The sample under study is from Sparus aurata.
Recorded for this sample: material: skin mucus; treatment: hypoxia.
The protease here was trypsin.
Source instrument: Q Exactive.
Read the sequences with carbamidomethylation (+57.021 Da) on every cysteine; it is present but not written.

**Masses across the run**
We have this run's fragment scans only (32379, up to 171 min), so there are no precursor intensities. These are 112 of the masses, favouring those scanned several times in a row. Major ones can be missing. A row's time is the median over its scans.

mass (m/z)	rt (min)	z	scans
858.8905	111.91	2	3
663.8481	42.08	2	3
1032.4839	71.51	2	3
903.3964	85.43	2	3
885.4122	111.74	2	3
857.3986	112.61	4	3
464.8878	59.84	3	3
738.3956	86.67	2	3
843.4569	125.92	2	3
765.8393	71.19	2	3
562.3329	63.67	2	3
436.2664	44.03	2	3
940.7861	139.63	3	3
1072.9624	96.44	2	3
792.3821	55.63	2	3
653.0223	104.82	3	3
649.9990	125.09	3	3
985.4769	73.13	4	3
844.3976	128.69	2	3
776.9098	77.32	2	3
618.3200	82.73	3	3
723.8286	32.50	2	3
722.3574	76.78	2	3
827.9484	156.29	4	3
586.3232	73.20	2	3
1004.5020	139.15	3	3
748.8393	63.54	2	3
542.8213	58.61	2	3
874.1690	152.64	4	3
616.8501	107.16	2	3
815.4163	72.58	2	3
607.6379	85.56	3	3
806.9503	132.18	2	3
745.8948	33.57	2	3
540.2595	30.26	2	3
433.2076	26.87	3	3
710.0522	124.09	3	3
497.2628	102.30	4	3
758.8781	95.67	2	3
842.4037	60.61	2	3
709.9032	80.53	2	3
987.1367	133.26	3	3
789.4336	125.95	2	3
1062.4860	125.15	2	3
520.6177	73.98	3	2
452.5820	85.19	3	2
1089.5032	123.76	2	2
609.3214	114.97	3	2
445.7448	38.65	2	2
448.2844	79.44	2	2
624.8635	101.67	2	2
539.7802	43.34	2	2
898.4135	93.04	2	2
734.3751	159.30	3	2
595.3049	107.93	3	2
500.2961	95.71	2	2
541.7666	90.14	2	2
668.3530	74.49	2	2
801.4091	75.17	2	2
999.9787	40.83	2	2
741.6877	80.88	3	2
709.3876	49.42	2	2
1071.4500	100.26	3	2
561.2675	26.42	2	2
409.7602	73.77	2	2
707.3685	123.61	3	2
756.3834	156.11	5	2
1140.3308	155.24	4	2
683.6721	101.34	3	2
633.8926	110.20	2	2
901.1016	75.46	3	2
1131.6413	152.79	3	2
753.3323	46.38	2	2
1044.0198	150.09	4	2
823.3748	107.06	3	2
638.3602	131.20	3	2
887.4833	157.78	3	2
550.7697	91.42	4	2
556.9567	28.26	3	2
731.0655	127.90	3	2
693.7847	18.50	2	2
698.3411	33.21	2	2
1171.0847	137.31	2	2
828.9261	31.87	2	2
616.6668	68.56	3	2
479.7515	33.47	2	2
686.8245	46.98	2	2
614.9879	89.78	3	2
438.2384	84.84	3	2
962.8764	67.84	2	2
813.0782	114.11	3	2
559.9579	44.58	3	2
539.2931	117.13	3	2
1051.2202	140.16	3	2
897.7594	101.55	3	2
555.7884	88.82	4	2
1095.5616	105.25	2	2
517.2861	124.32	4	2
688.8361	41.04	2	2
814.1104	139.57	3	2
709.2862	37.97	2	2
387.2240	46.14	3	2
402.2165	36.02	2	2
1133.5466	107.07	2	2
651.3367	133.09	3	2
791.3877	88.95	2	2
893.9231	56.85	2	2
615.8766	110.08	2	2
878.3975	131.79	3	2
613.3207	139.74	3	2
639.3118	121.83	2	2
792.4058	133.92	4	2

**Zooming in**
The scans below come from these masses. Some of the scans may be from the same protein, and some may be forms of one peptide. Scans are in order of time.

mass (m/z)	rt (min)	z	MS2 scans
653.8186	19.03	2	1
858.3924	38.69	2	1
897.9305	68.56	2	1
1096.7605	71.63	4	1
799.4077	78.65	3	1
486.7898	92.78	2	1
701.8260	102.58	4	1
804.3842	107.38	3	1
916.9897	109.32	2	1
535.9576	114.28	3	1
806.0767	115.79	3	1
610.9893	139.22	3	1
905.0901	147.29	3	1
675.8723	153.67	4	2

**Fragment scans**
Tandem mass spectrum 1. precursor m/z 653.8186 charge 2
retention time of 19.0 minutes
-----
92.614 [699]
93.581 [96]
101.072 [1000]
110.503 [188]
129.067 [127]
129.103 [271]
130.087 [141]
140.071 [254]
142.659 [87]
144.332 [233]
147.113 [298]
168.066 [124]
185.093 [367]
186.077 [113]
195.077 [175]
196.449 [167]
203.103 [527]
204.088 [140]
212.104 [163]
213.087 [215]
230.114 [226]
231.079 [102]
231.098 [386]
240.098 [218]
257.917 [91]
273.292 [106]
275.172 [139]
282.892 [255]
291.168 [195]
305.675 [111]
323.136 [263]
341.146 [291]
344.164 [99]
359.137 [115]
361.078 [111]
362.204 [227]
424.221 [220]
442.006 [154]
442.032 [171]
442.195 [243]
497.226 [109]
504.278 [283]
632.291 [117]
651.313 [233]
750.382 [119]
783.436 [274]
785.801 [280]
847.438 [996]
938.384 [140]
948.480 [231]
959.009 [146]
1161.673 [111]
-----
Candidate: ETQTPVM[Oxidation]TQQK
Estimated probability: 0.99
Protein: Dynein cytoplasmic 1 intermediate chain 2 (DYNC1I2, A0A671YPM8)
Interpreted peaks:
101.07: imm Q
847.44: y7
203.10: a2
231.10: b2
147.11: y1
341.15: b3-18
504.28: y4
783.44: y7-64
129.10: y1-18
442.20: b4-18
651.31: y5
948.48: y8
424.22: y7(2+)
213.09: b2-18
130.09: y1-17
275.17: y2
750.38: y6
344.16: internal PVM[Oxidation]

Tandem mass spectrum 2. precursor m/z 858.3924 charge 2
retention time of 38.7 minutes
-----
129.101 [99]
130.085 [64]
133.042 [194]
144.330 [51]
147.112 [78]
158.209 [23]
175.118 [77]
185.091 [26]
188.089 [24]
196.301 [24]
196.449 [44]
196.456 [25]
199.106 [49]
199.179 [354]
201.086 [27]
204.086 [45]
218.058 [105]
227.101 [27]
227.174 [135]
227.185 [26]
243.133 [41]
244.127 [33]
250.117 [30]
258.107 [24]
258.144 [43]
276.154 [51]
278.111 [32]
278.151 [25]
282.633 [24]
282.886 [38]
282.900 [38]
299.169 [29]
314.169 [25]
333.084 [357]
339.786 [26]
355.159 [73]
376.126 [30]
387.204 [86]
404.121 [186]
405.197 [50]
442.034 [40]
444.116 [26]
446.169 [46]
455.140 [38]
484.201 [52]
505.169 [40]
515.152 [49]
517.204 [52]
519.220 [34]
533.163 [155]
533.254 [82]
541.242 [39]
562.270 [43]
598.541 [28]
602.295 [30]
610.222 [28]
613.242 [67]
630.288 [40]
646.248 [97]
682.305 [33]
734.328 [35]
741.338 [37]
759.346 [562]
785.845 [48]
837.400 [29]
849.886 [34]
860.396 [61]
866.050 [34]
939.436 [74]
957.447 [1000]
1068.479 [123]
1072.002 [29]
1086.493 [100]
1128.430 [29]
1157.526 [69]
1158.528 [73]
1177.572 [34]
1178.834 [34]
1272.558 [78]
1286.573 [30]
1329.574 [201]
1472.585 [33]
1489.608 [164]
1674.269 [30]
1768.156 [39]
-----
Candidate: LICGDAEPTPEQEEK
Estimated probability: 0.99
Protein: E3 ubiquitin-protein ligase MYCBP2 (MYCBP2, A0A671UVU0)
Interpreted peaks:
333.08: internal CGD
199.18: a2
1329.57: y12
133.04: imm C(cam)
404.12: internal CGDA
1489.61: y13
227.17: b2
1068.48: y9-18
218.06: internal CG
1086.49: y9
129.10: y1-18
387.20: b3
533.25: y4
147.11: y1
1272.56: y11
355.16: internal PEQ
1158.53: y10 M+1
1157.53: y10
613.24: internal PEQEE
130.09: y1-17
860.40: y7
484.20: internal PEQE
276.15: y2
405.20: y3
199.11: internal PT
446.17: internal ICGD
258.14: y2-18
630.29: b6
541.24: b5-18
682.31: internal PTPEQE
1472.59: y13-17
602.30: a6
227.10: internal EP
201.09: internal AE
258.11: internal EQ

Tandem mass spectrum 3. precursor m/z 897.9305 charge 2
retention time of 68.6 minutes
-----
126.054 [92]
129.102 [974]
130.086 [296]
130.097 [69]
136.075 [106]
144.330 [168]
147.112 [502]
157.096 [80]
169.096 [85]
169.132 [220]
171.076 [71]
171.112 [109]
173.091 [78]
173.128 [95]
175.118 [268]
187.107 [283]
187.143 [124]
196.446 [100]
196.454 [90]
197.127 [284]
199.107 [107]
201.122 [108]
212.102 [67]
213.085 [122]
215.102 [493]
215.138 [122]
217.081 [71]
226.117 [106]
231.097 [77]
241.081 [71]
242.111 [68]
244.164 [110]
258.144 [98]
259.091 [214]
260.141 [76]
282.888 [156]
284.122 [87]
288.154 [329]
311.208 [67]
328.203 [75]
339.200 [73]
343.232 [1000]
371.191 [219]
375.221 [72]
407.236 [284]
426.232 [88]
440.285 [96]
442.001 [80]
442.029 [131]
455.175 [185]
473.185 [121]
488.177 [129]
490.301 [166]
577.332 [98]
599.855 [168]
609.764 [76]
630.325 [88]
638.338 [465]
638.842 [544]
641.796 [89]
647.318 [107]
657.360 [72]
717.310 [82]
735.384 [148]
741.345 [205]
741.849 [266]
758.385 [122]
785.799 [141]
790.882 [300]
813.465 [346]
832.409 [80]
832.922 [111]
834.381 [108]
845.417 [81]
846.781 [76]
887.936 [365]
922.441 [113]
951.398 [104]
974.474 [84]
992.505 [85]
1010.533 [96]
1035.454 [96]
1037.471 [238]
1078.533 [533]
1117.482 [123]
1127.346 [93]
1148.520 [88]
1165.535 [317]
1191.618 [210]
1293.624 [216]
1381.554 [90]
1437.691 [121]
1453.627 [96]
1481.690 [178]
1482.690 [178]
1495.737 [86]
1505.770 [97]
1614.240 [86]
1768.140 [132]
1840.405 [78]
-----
Candidate: DVVGMKQDEDTSFPVK
Estimated probability: 0.99
Protein: Clustered mitochondria protein homolog (si:ch211-166a6.5, A0A671VX12)
Interpreted peaks:
343.23: y3
129.10: y1-18
147.11: y1
215.10: b2
1165.54: y10
790.88: y14(2+)
130.09: y1-17
187.11: a2
741.85: y13(2+) M+1
1037.47: y9
371.19: b4
1293.62: y11
741.35: y13(2+)
1482.69: y13 M+1
1481.69: y13
490.30: y4
1117.48: b10
758.39: b7
922.44: y8
647.32: y11(2+)
577.33: y5
630.33: b6
609.76: b11(2+)

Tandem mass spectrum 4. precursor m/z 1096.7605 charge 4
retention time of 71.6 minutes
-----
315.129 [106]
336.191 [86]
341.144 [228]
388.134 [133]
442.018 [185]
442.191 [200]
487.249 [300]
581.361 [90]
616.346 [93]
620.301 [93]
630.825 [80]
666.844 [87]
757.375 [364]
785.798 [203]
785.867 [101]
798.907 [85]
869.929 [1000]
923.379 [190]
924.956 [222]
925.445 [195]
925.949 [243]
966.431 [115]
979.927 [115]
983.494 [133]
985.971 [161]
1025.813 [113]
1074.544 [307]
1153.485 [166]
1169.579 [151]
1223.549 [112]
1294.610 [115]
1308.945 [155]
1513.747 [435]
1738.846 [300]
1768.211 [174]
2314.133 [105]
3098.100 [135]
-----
Candidate: ETQTPVMTQQKEEEEEEEEIVQPQPVNETQTEKPDQK picked at isotope +1
Estimated probability: 0.30
Alternative assignments: ETQTPVMTQ[Deamidated]QKEEEEEEEEIVQPQPVNETQTEKPDQK (prob. 0.15); ETQTPVMTQQ[Deamidated]KEEEEEEEEIVQPQPVNETQTEKPDQK (prob. 0.15); other (prob. 0.40)
Deamidation and a 13C precursor both add about 1 Da.
Protein: Dynein cytoplasmic 1 intermediate chain 2 (DYNC1I2, A0A671YPM8), if the peptide is right
Interpreted peaks under the best match:
869.93: y15(2+)
1513.75: y13
757.38: y13(2+)
1074.54: y9
487.25: y4
1738.85: y15
925.95: y16-17(2+) M+1
341.14: b3-18
924.96: y16-18(2+)
442.19: b4-18
925.45: y16-17(2+)
388.13: internal EEE
983.49: y17(2+)

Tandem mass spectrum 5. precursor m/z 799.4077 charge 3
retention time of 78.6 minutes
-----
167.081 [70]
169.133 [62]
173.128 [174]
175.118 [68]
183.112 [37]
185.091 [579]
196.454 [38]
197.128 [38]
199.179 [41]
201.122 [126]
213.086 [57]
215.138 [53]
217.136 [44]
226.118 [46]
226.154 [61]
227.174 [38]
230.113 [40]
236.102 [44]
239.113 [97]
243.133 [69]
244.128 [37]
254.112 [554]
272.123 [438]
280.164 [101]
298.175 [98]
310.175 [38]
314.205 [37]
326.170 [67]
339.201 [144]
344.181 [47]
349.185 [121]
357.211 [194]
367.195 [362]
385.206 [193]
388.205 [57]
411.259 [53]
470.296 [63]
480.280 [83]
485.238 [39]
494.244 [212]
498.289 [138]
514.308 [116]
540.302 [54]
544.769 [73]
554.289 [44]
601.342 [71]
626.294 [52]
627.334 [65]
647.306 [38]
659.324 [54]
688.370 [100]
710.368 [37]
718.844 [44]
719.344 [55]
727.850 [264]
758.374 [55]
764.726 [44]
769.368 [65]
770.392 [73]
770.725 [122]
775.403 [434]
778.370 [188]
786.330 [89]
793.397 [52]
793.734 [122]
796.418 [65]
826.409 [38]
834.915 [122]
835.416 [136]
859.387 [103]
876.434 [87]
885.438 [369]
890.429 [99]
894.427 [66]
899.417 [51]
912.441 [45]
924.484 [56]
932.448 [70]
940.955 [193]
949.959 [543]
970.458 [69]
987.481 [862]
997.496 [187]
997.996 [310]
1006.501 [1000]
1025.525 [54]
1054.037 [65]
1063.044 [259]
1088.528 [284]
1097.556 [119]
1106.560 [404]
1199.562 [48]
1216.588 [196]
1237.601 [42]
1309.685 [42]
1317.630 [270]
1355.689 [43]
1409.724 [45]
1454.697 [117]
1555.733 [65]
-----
Candidate: SPSILETLTHTQTPDSSSPNRK
Estimated probability: 0.99
Protein: Clustered mitochondria protein homolog (si:ch211-166a6.5, A0A671VX12)
Interpreted peaks:
1006.50: y18(2+)
987.48: y9
185.09: b2
254.11: b3-18
949.96: y17(2+)
272.12: b3
775.40: y7
1106.56: y20(2+)
885.44: y16(2+)
367.20: b4-18
998.00: y18-17(2+)
1088.53: y10
1317.63: y12
727.85: y13(2+)
1063.04: y19(2+)
494.24: y9(2+)
1216.59: y11
357.21: a4
385.21: b4
940.96: y17-18(2+)
778.37: y14(2+)
997.50: y18-18(2+)
173.13: internal SI-28
498.29: b5
835.42: y15(2+) M+1
201.12: internal SI
770.73: y21(3+) M+1
834.92: y15(2+)
793.73: parent-17(3+)
1097.56: y20-18(2+)
1454.70: y13
514.31: y4
280.16: internal PSI-18
688.37: y6
890.43: y8
298.18: internal PSI
239.11: internal TH
876.43: y16-18(2+)
480.28: b5-18
770.39: y21(3+)
544.77: y10(2+)
601.34: y5
167.08: b2-18
970.46: y9-17
243.13: internal LE
326.17: internal LET-18
627.33: b6
1054.04: y19-18(2+)
769.37: y14-18(2+)
1555.73: y14
470.30: a5
213.09: internal PD
388.21: y7(2+)
719.34: y13-17(2+)
758.37: y7-17
659.32: y12(2+)
540.30: internal PSILE
215.14: internal TL
411.26: internal PSIL
793.40: parent-18(3+)
1199.56: y11-17
344.18: internal LET
1409.72: b13
718.84: y13-18(2+)
199.18: internal IL-28
230.11: internal TQ
485.24: y9-18(2+)
227.17: internal IL
826.41: y15-17(2+)
197.13: internal TL-18
244.13: a3
314.21: internal SIL
183.11: internal SI-18
710.37: b7-18

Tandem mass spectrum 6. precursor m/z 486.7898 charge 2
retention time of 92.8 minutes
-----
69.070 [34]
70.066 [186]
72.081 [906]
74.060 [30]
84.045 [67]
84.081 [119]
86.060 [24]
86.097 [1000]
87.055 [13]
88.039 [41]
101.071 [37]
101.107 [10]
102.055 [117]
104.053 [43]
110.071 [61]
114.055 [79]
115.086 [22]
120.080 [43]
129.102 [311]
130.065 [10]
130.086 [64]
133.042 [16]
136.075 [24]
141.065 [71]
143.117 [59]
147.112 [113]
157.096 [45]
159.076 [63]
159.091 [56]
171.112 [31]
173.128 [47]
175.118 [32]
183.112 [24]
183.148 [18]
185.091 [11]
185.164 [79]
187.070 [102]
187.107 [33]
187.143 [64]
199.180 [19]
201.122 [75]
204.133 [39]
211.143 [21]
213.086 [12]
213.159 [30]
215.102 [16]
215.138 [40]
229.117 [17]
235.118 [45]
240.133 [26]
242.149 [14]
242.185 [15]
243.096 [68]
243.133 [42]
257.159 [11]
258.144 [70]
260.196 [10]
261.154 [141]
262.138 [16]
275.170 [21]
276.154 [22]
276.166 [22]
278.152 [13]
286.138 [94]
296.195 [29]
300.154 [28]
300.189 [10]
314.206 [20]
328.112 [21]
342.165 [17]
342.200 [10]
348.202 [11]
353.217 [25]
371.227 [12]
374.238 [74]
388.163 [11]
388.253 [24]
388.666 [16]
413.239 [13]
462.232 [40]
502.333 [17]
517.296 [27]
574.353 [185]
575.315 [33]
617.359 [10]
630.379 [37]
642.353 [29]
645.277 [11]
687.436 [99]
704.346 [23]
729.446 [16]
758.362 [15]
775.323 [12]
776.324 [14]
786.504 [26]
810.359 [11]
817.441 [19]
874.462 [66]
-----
Candidate: ADVISLIGGK
Estimated probability: 0.99
Protein: Clustered mitochondria protein homolog (si:ch211-166a6.5, A0A671VX12)
Interpreted peaks:
86.10: imm L/I
72.08: imm V
129.10: y1-18
574.35: y6
261.15: y3
84.08: imm K-17
147.11: y1
187.07: b2
687.44: y7
286.14: b3
185.16: internal VI-28
201.12: internal IS
374.24: y4
258.14: a3
130.09: y1-17
159.08: a2
143.12: internal IG-28
173.13: internal IS-28
88.04: imm D
204.13: y2
187.11: y2-17
171.11: internal IG
213.16: internal VI
296.20: internal ISL-18
786.50: y8
183.11: internal IS-18
314.21: internal ISL
215.10: internal DV
371.23: internal SLIG
300.19: internal VIS
101.11: imm K

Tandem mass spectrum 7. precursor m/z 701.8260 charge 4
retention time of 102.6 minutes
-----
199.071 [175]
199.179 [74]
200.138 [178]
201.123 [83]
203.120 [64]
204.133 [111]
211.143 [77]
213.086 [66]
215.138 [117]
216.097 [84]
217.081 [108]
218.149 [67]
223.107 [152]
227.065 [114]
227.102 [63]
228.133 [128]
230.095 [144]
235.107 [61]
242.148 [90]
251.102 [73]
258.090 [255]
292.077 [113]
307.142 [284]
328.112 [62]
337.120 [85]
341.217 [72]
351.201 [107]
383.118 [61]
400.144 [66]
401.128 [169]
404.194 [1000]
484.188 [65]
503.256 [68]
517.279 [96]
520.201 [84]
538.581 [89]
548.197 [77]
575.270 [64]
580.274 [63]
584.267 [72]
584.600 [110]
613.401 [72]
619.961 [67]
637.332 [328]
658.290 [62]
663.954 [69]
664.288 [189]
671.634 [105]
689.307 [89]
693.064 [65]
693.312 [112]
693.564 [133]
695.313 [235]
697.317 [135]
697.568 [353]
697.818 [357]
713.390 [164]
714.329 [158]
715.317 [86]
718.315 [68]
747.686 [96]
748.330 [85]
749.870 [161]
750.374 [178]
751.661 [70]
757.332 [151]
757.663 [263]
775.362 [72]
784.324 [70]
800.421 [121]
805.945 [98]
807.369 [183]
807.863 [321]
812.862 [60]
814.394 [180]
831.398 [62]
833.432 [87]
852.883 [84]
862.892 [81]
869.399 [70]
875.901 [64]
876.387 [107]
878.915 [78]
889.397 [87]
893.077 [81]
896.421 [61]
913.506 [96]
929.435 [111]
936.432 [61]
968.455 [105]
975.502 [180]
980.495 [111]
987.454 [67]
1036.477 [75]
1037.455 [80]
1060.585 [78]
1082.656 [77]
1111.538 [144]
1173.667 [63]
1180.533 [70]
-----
Candidate: QSSDFVHLGRYPEDHFNEEIPCK
Estimated probability: 0.90
Protein: Arachidonate 12-lipoxygenase, 12R-type-like (LOC115592157, A0A671WZH0)
Interpreted peaks:
404.19: y3
697.82: parent-17(4+) M+1
697.57: parent-17(4+)
807.86: b14-17(2+)
307.14: y2
664.29: b6
807.37: b14-18(2+)
199.07: b2-17
401.13: b4-17
714.33: y17(3+)
697.32: parent-18(4+)
876.39: b15-17(2+)
517.28: y4
889.40: y7
520.20: internal FNEE
216.10: b2
548.20: b5-17
1036.48: y8
775.36: y6
784.32: b7-17
400.14: b4-18
875.90: b15-18(2+)
896.42: b8-18

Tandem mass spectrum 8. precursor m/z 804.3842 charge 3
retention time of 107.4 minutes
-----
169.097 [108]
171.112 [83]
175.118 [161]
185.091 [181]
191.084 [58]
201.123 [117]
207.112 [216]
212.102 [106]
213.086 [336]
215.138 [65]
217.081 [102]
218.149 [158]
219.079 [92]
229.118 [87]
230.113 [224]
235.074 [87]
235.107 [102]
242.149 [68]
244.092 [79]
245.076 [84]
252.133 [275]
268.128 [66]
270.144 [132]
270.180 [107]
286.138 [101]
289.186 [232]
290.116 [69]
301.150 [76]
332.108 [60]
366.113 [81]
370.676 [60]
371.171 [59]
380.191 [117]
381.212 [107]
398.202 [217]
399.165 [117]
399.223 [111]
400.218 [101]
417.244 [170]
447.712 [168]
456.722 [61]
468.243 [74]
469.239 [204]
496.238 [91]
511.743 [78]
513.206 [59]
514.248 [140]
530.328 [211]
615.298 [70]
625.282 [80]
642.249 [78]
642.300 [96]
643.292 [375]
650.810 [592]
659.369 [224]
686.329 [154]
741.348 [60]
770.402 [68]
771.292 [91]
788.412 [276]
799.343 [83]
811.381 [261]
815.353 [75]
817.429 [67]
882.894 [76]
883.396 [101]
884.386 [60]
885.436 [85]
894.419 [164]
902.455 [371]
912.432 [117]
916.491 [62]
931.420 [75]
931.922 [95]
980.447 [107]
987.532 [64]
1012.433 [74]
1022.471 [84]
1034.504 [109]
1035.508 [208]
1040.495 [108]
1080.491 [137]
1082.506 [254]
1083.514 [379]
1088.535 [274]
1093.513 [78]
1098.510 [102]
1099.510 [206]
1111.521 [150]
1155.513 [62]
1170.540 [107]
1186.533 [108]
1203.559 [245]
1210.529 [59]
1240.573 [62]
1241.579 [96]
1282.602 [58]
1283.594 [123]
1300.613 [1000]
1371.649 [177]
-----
Candidate: LGVEDEPATQAPDWNEELQAAK
Estimated probability: 0.99
Protein: Clustered mitochondria protein homolog (si:ch211-166a6.5, A0A671VX12)
Interpreted peaks:
1300.61: y11
650.81: y11(2+)
643.29: b6
902.46: y8
213.09: internal PD
788.41: y7
252.13: internal PAT-18
1088.54: y9
811.38: b8
1203.56: y10
289.19: y3
659.37: y6
230.11: internal TQ
398.20: internal PATQ
530.33: y5
469.24: internal PATQA
185.09: internal PD-28
1371.65: y12
417.24: y4
894.42: b9-18
218.15: y2
686.33: y12(2+)
1111.52: b11
514.25: b5
270.14: internal PAT
1283.59: y11-17
399.17: internal PDW
912.43: b9
201.12: y2-17
399.22: b4
1186.53: y10-17
169.10: internal PA
1040.50: b10
270.18: b3
381.21: b4-18
212.10: internal TQ-18
217.08: internal ED-28
286.14: internal GVE
400.22: y4-17
642.30: y11-17(2+)
496.24: b5-18
771.29: internal PDWNEE
229.12: internal VE
885.44: y8-17
1022.47: b10-18
245.08: internal ED
171.11: b2
625.28: b6-18
244.09: internal NE
642.25: internal PDWNE
1093.51: b11-18
301.15: internal ATQ
615.30: a6
242.15: internal LQ
770.40: y7-18
268.13: internal GVE-18
741.35: y13-18(2+)
513.21: internal PDWN
1282.60: y11-18

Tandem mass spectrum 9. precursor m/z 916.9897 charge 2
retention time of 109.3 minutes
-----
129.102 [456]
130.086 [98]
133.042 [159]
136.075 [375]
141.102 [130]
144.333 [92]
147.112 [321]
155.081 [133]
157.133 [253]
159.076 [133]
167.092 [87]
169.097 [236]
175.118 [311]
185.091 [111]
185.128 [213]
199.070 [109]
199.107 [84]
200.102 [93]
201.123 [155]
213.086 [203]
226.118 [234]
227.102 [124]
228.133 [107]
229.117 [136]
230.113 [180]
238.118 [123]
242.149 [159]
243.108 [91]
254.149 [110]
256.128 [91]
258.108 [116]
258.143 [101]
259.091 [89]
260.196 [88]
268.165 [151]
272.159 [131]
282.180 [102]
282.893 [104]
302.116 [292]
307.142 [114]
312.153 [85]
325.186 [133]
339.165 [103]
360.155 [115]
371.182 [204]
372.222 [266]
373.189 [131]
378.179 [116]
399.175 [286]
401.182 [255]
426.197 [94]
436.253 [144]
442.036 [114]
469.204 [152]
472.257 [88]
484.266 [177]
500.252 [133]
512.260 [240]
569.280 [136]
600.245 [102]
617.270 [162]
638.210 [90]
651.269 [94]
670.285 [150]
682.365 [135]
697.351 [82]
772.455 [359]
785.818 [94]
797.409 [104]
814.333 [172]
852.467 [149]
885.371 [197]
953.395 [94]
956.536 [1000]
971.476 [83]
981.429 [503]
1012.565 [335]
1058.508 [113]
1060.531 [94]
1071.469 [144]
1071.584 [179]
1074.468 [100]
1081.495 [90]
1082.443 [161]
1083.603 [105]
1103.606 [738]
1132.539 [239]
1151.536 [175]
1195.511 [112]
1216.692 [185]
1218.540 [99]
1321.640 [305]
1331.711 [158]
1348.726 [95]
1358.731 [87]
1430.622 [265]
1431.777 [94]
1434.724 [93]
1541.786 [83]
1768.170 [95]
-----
Candidate: AATQNMIFPSPGSSAILK
Estimated probability: 0.90
Protein: E3 ubiquitin-protein ligase MYCBP2 (MYCBP2, A0A671UVU0)
Interpreted peaks:
956.54: y10
1103.61: y11
129.10: y1-18
772.46: y8
147.11: y1
226.12: b3-18
1216.69: y12
617.27: b6
469.20: b5-17
339.17: internal PSPG
600.25: b6-17
130.09: y1-17
426.20: internal PSPGS
260.20: y2
Looks chimeric with: AISEPDFSVAYANMCR, 2+, precursor 915.91. Ions: y1 175.12, b2 185.13, b3 272.16, y5 651.27, y6 814.33, y7 885.37, y9 1071.47, y10 1218.54, y12 1430.62

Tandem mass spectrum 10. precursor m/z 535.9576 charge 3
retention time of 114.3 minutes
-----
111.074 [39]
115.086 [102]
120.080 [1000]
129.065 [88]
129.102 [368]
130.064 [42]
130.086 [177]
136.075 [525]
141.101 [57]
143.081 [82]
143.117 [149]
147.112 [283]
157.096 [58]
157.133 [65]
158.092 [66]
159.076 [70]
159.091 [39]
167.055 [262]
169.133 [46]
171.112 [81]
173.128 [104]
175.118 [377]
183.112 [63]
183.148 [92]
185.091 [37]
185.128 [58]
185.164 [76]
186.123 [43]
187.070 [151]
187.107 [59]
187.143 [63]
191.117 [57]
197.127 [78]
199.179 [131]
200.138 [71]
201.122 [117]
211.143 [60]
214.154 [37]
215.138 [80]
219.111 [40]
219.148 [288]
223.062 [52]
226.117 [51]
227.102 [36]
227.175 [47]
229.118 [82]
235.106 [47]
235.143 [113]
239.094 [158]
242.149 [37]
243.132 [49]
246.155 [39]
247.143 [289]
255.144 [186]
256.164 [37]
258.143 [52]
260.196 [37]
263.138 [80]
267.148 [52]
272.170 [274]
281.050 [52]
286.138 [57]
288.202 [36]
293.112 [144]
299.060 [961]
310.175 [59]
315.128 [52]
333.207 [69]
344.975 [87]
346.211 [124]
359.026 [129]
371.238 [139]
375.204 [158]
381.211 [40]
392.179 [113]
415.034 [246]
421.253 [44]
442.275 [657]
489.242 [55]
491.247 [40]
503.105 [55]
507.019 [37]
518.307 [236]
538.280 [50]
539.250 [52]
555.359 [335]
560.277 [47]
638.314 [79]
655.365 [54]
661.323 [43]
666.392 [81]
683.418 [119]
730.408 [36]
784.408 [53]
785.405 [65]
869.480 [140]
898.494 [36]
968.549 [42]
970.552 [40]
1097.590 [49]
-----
Candidate: VFVYEVGEQIAVPR
Estimated probability: 0.99
Protein: Dynein cytoplasmic 1 intermediate chain 2 (DYNC1I2, A0A671YPM8)
Interpreted peaks:
120.08: imm F
442.28: y4
136.08: imm Y
175.12: y1
555.36: y5
247.14: b2
219.15: a2
272.17: y2
255.14: y2-17
869.48: y8
371.24: y3
346.21: b3
683.42: y6
392.18: internal VYE
666.39: y6-17
638.31: b5
158.09: y1-17
286.14: internal EVG
315.13: internal GEQ
539.25: internal FVYE
1097.59: y10
186.12: y3(2+)
968.55: y9
491.25: internal VYEV
Looks chimeric with: NPETRPTAMQLLEHPFVR, 4+, precursor 534.78. Ions: y3 421.25, y4 518.31, y5 655.37, y6 784.41

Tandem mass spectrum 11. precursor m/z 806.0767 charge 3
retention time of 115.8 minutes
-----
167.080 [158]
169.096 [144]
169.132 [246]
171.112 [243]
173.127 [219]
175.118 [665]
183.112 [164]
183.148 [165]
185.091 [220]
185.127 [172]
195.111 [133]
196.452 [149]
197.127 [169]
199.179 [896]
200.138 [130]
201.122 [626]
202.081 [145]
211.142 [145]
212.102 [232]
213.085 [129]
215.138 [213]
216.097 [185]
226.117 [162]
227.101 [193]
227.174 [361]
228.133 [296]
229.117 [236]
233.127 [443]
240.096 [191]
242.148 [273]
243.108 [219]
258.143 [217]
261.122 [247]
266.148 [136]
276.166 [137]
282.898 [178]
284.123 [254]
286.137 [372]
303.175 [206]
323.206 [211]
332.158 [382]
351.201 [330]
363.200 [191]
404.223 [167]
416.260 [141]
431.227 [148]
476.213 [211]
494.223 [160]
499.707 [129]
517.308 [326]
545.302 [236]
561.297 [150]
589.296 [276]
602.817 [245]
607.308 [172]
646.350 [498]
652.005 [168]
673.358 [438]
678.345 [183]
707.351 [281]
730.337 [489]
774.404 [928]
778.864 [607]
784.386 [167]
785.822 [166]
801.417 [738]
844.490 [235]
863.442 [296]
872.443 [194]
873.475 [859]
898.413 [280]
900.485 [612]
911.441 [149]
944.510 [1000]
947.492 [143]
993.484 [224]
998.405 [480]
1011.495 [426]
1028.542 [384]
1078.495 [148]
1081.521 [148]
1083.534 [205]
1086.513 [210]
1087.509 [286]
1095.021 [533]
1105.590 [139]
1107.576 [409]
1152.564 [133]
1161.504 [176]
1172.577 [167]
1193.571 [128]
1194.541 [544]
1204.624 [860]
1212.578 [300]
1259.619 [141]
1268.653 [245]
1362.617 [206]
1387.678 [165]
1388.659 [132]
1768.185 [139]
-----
Candidate: EPTPSIASDISNPYAVQELQTR
Estimated probability: 0.90
Protein: Extended synaptotagmin 2 (ESYT2, A0A671Z2Z0)
Interpreted peaks:
944.51: y8
774.40: y6
1204.62: y10
873.48: y7
175.12: y1
646.35: y5
1011.50: b10
1107.58: y9
332.16: internal PYA
286.14: internal TPS
517.31: y4
1212.58: b12
898.41: b9
602.82: y10(2+)
993.48: b10-18
227.10: b2
678.35: b7-18
607.31: b6-18
404.22: y3
1387.68: y12-18
494.22: b5-18
431.23: internal PYAV
276.17: y2

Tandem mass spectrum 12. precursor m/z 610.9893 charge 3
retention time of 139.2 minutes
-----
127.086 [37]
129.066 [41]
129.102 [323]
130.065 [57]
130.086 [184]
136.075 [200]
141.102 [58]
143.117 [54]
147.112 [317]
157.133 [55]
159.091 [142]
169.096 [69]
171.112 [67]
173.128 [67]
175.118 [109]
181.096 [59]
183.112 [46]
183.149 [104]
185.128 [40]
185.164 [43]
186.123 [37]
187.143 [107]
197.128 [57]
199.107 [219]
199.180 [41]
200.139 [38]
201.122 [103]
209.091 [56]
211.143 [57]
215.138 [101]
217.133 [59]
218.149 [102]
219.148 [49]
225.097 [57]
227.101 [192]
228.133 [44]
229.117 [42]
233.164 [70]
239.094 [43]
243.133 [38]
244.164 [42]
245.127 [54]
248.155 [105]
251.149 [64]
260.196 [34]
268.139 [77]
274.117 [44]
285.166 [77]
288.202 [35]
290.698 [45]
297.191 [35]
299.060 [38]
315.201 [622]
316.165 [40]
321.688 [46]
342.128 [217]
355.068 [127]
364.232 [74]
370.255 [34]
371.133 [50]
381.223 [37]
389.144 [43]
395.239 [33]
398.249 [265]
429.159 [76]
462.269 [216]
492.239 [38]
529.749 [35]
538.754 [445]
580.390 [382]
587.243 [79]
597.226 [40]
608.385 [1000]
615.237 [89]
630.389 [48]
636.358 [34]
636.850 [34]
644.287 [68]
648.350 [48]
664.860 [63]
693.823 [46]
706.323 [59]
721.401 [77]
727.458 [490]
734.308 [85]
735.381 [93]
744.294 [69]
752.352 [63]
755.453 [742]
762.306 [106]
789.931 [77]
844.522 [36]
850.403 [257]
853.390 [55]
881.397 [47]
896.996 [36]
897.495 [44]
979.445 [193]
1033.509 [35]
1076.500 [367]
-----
Candidate: QRLPLFPEDSWFPAK
Estimated probability: 0.99
Protein: Arachidonate 12-lipoxygenase, 12R-type-like (LOC115592157, A0A671WZH0)
Interpreted peaks:
608.39: b5
755.45: b6
315.20: y3
727.46: a6
538.75: y9(2+)
580.39: a5
1076.50: y9
129.10: y1-18
147.11: y1
398.25: b3
850.40: y7
199.11: internal PE-28
342.13: internal PED
462.27: y4
979.45: y8
227.10: internal PE
130.09: y1-17
159.09: imm W
762.31: internal PEDSWF
248.16: b4(2+)
183.15: internal LP-28
201.12: y2-17
218.15: y2
735.38: y6
615.24: internal PEDSW
268.14: b2-17
285.17: b2
429.16: internal PEDS
169.10: internal PA
217.13: internal FP-28
141.10: internal PA-28
211.14: internal LP
209.09: internal PE-18
245.13: internal FP
371.13: internal DSW-18
648.35: y5
274.12: internal SW
389.14: internal DSW
316.17: y5-17(2+)
200.14: y2-18
381.22: b3-17
529.75: y9-18(2+)
297.19: y3-18
370.26: a3

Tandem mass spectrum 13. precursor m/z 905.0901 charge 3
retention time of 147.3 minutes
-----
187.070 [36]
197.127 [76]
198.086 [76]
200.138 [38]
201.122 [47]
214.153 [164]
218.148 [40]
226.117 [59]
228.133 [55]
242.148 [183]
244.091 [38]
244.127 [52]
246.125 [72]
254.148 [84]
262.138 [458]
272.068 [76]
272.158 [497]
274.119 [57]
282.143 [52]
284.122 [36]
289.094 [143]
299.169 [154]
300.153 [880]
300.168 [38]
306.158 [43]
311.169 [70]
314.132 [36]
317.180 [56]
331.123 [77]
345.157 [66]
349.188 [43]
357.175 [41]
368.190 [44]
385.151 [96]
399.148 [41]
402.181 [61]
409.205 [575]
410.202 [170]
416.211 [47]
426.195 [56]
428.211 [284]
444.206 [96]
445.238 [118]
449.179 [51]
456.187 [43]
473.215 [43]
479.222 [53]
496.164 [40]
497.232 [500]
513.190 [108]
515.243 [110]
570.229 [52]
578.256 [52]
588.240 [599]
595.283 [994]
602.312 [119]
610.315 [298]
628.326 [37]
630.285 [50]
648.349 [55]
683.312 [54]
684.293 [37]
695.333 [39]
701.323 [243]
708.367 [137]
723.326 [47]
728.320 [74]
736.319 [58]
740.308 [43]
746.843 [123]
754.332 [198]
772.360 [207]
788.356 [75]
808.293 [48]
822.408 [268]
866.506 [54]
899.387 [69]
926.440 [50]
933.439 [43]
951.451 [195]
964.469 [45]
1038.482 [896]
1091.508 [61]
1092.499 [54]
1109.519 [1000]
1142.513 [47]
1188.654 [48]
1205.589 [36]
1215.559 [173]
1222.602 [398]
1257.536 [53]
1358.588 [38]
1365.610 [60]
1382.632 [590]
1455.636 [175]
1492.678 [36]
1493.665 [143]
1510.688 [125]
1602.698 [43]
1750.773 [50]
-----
Candidate: QIPADDNPIFFPTDSEYDWLMAK
Estimated probability: 0.90
Protein: Arachidonate 12-lipoxygenase, 12R-type-like (LOC115592157, A0A671WZH0)
Interpreted peaks:
754.33: b7
242.15: b2
1455.64: y12
214.15: a2
728.32: y12(2+)
736.32: b7-18
648.35: y5
1257.54: y10
926.44: y7
201.12: y2-17
1142.51: y9
964.47: b9
1602.70: y13
349.19: y3
218.15: y2
1358.59: y11
200.14: y2-18

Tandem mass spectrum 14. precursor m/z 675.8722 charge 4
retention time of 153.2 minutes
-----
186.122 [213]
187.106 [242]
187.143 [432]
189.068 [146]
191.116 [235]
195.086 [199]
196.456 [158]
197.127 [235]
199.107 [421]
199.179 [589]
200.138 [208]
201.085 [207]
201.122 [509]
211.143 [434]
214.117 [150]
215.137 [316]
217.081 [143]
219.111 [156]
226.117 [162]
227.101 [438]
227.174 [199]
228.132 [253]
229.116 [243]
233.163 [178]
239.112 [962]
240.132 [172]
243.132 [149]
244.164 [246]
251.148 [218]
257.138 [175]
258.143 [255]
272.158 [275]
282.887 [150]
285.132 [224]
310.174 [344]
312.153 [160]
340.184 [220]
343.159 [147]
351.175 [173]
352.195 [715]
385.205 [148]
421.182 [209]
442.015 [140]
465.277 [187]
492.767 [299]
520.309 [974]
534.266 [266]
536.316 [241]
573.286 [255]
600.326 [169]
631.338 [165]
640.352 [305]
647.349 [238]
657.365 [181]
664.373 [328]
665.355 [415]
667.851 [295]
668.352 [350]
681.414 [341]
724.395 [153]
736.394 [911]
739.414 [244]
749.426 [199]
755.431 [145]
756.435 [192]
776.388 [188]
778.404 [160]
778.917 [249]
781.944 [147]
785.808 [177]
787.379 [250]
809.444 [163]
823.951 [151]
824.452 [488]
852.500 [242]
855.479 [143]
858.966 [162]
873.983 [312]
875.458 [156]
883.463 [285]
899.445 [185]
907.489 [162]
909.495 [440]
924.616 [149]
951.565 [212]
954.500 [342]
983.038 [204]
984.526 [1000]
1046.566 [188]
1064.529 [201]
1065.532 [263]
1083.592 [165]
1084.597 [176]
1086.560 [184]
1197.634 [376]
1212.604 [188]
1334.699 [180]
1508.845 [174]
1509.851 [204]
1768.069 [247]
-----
Candidate: THLLAEAFAVSLLHNVPMVHPLYK
Estimated probability: 0.99
Protein: Arachidonate 12-lipoxygenase, 12R-type-like (LOC115592157, A0A671WZH0)
Interpreted peaks:
984.53: y8
520.31: y4
239.11: b2
736.39: b7
352.20: b3
199.18: internal LL-28
201.12: internal SL
824.45: y14(2+)
909.50: y16(2+)
211.14: internal PL
665.36: b6
1197.63: y10
668.35: y11(2+) M+1
310.17: y2
954.50: b9
873.98: y15(2+)
492.77: y8(2+)
667.85: y11(2+)
883.46: b8
258.14: internal AVS
739.41: y6-17
187.11: internal VS
536.32: b5
647.35: b6-18
191.12: internal AF-28
197.13: internal VP
251.15: internal HL
186.12: internal NV-28
201.09: internal AE
983.04: y17(2+)
227.17: internal LL
756.44: y6
465.28: b4
657.37: y5
1334.70: y11
1084.60: y9 M+1
351.18: internal HNV
240.13: internal AVS-18
1083.59: y9
809.44: b15(2+)
858.97: b16(2+)
907.49: b17(2+)
219.11: internal AF
724.40: y12(2+)
214.12: internal NV
385.21: internal LAEA

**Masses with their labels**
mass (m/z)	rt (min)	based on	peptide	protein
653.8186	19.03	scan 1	ETQTPVM[Oxidation]TQQK	DYNC1I2
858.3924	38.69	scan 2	LICGDAEPTPEQEEK	MYCBP2
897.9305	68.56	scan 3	DVVGMKQDEDTSFPVK	si:ch211-166a6.5
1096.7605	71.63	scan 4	ETQTPVMTQQKEEEEEEEEIVQPQPVNETQTEKPDQK picked at isotope +1 (only a guess)	DYNC1I2, if the peptide is right
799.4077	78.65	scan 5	SPSILETLTHTQTPDSSSPNRK	si:ch211-166a6.5
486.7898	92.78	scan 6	ADVISLIGGK	si:ch211-166a6.5
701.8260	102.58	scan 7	QSSDFVHLGRYPEDHFNEEIPCK	Arachidonate 12-lipoxygenase, 12R-type-like (A0A671WZH0)
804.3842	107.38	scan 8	LGVEDEPATQAPDWNEELQAAK	si:ch211-166a6.5
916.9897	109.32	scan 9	AATQNMIFPSPGSSAILK	MYCBP2
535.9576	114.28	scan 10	VFVYEVGEQIAVPR	DYNC1I2
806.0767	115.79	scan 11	EPTPSIASDISNPYAVQELQTR	ESYT2
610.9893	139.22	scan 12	QRLPLFPEDSWFPAK	Arachidonate 12-lipoxygenase, 12R-type-like (A0A671WZH0)
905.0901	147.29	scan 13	QIPADDNPIFFPTDSEYDWLMAK	Arachidonate 12-lipoxygenase, 12R-type-like (A0A671WZH0)
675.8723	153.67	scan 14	THLLAEAFAVSLLHNVPMVHPLYK	Arachidonate 12-lipoxygenase, 12R-type-like (A0A671WZH0)

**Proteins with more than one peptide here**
- Scans 1 and 10: 2 peptides of Dynein cytoplasmic 1 intermediate chain 2 (DYNC1I2, A0A671YPM8). These scans cover residues 174-184 and 606-619 of its 650 residues. Scan 4 may belong here too.
- Scans 2 and 9: 2 peptides of E3 ubiquitin-protein ligase MYCBP2 (MYCBP2, A0A671UVU0). These scans cover residues 3089-3106 and 3826-3840 of its 4588 residues.
- Scans 3, 5, 6 and 8: 4 peptides of Clustered mitochondria protein homolog (si:ch211-166a6.5, A0A671VX12). These scans cover residues 16-41, 143-164 and 336-357 of its 1405 residues.
- Scans 7, 12, 13 and 14: 4 peptides of Arachidonate 12-lipoxygenase, 12R-type-like (LOC115592157, A0A671WZH0). These scans cover residues 74-88, 329-351, 371-394 and 607-629 of its 670 residues.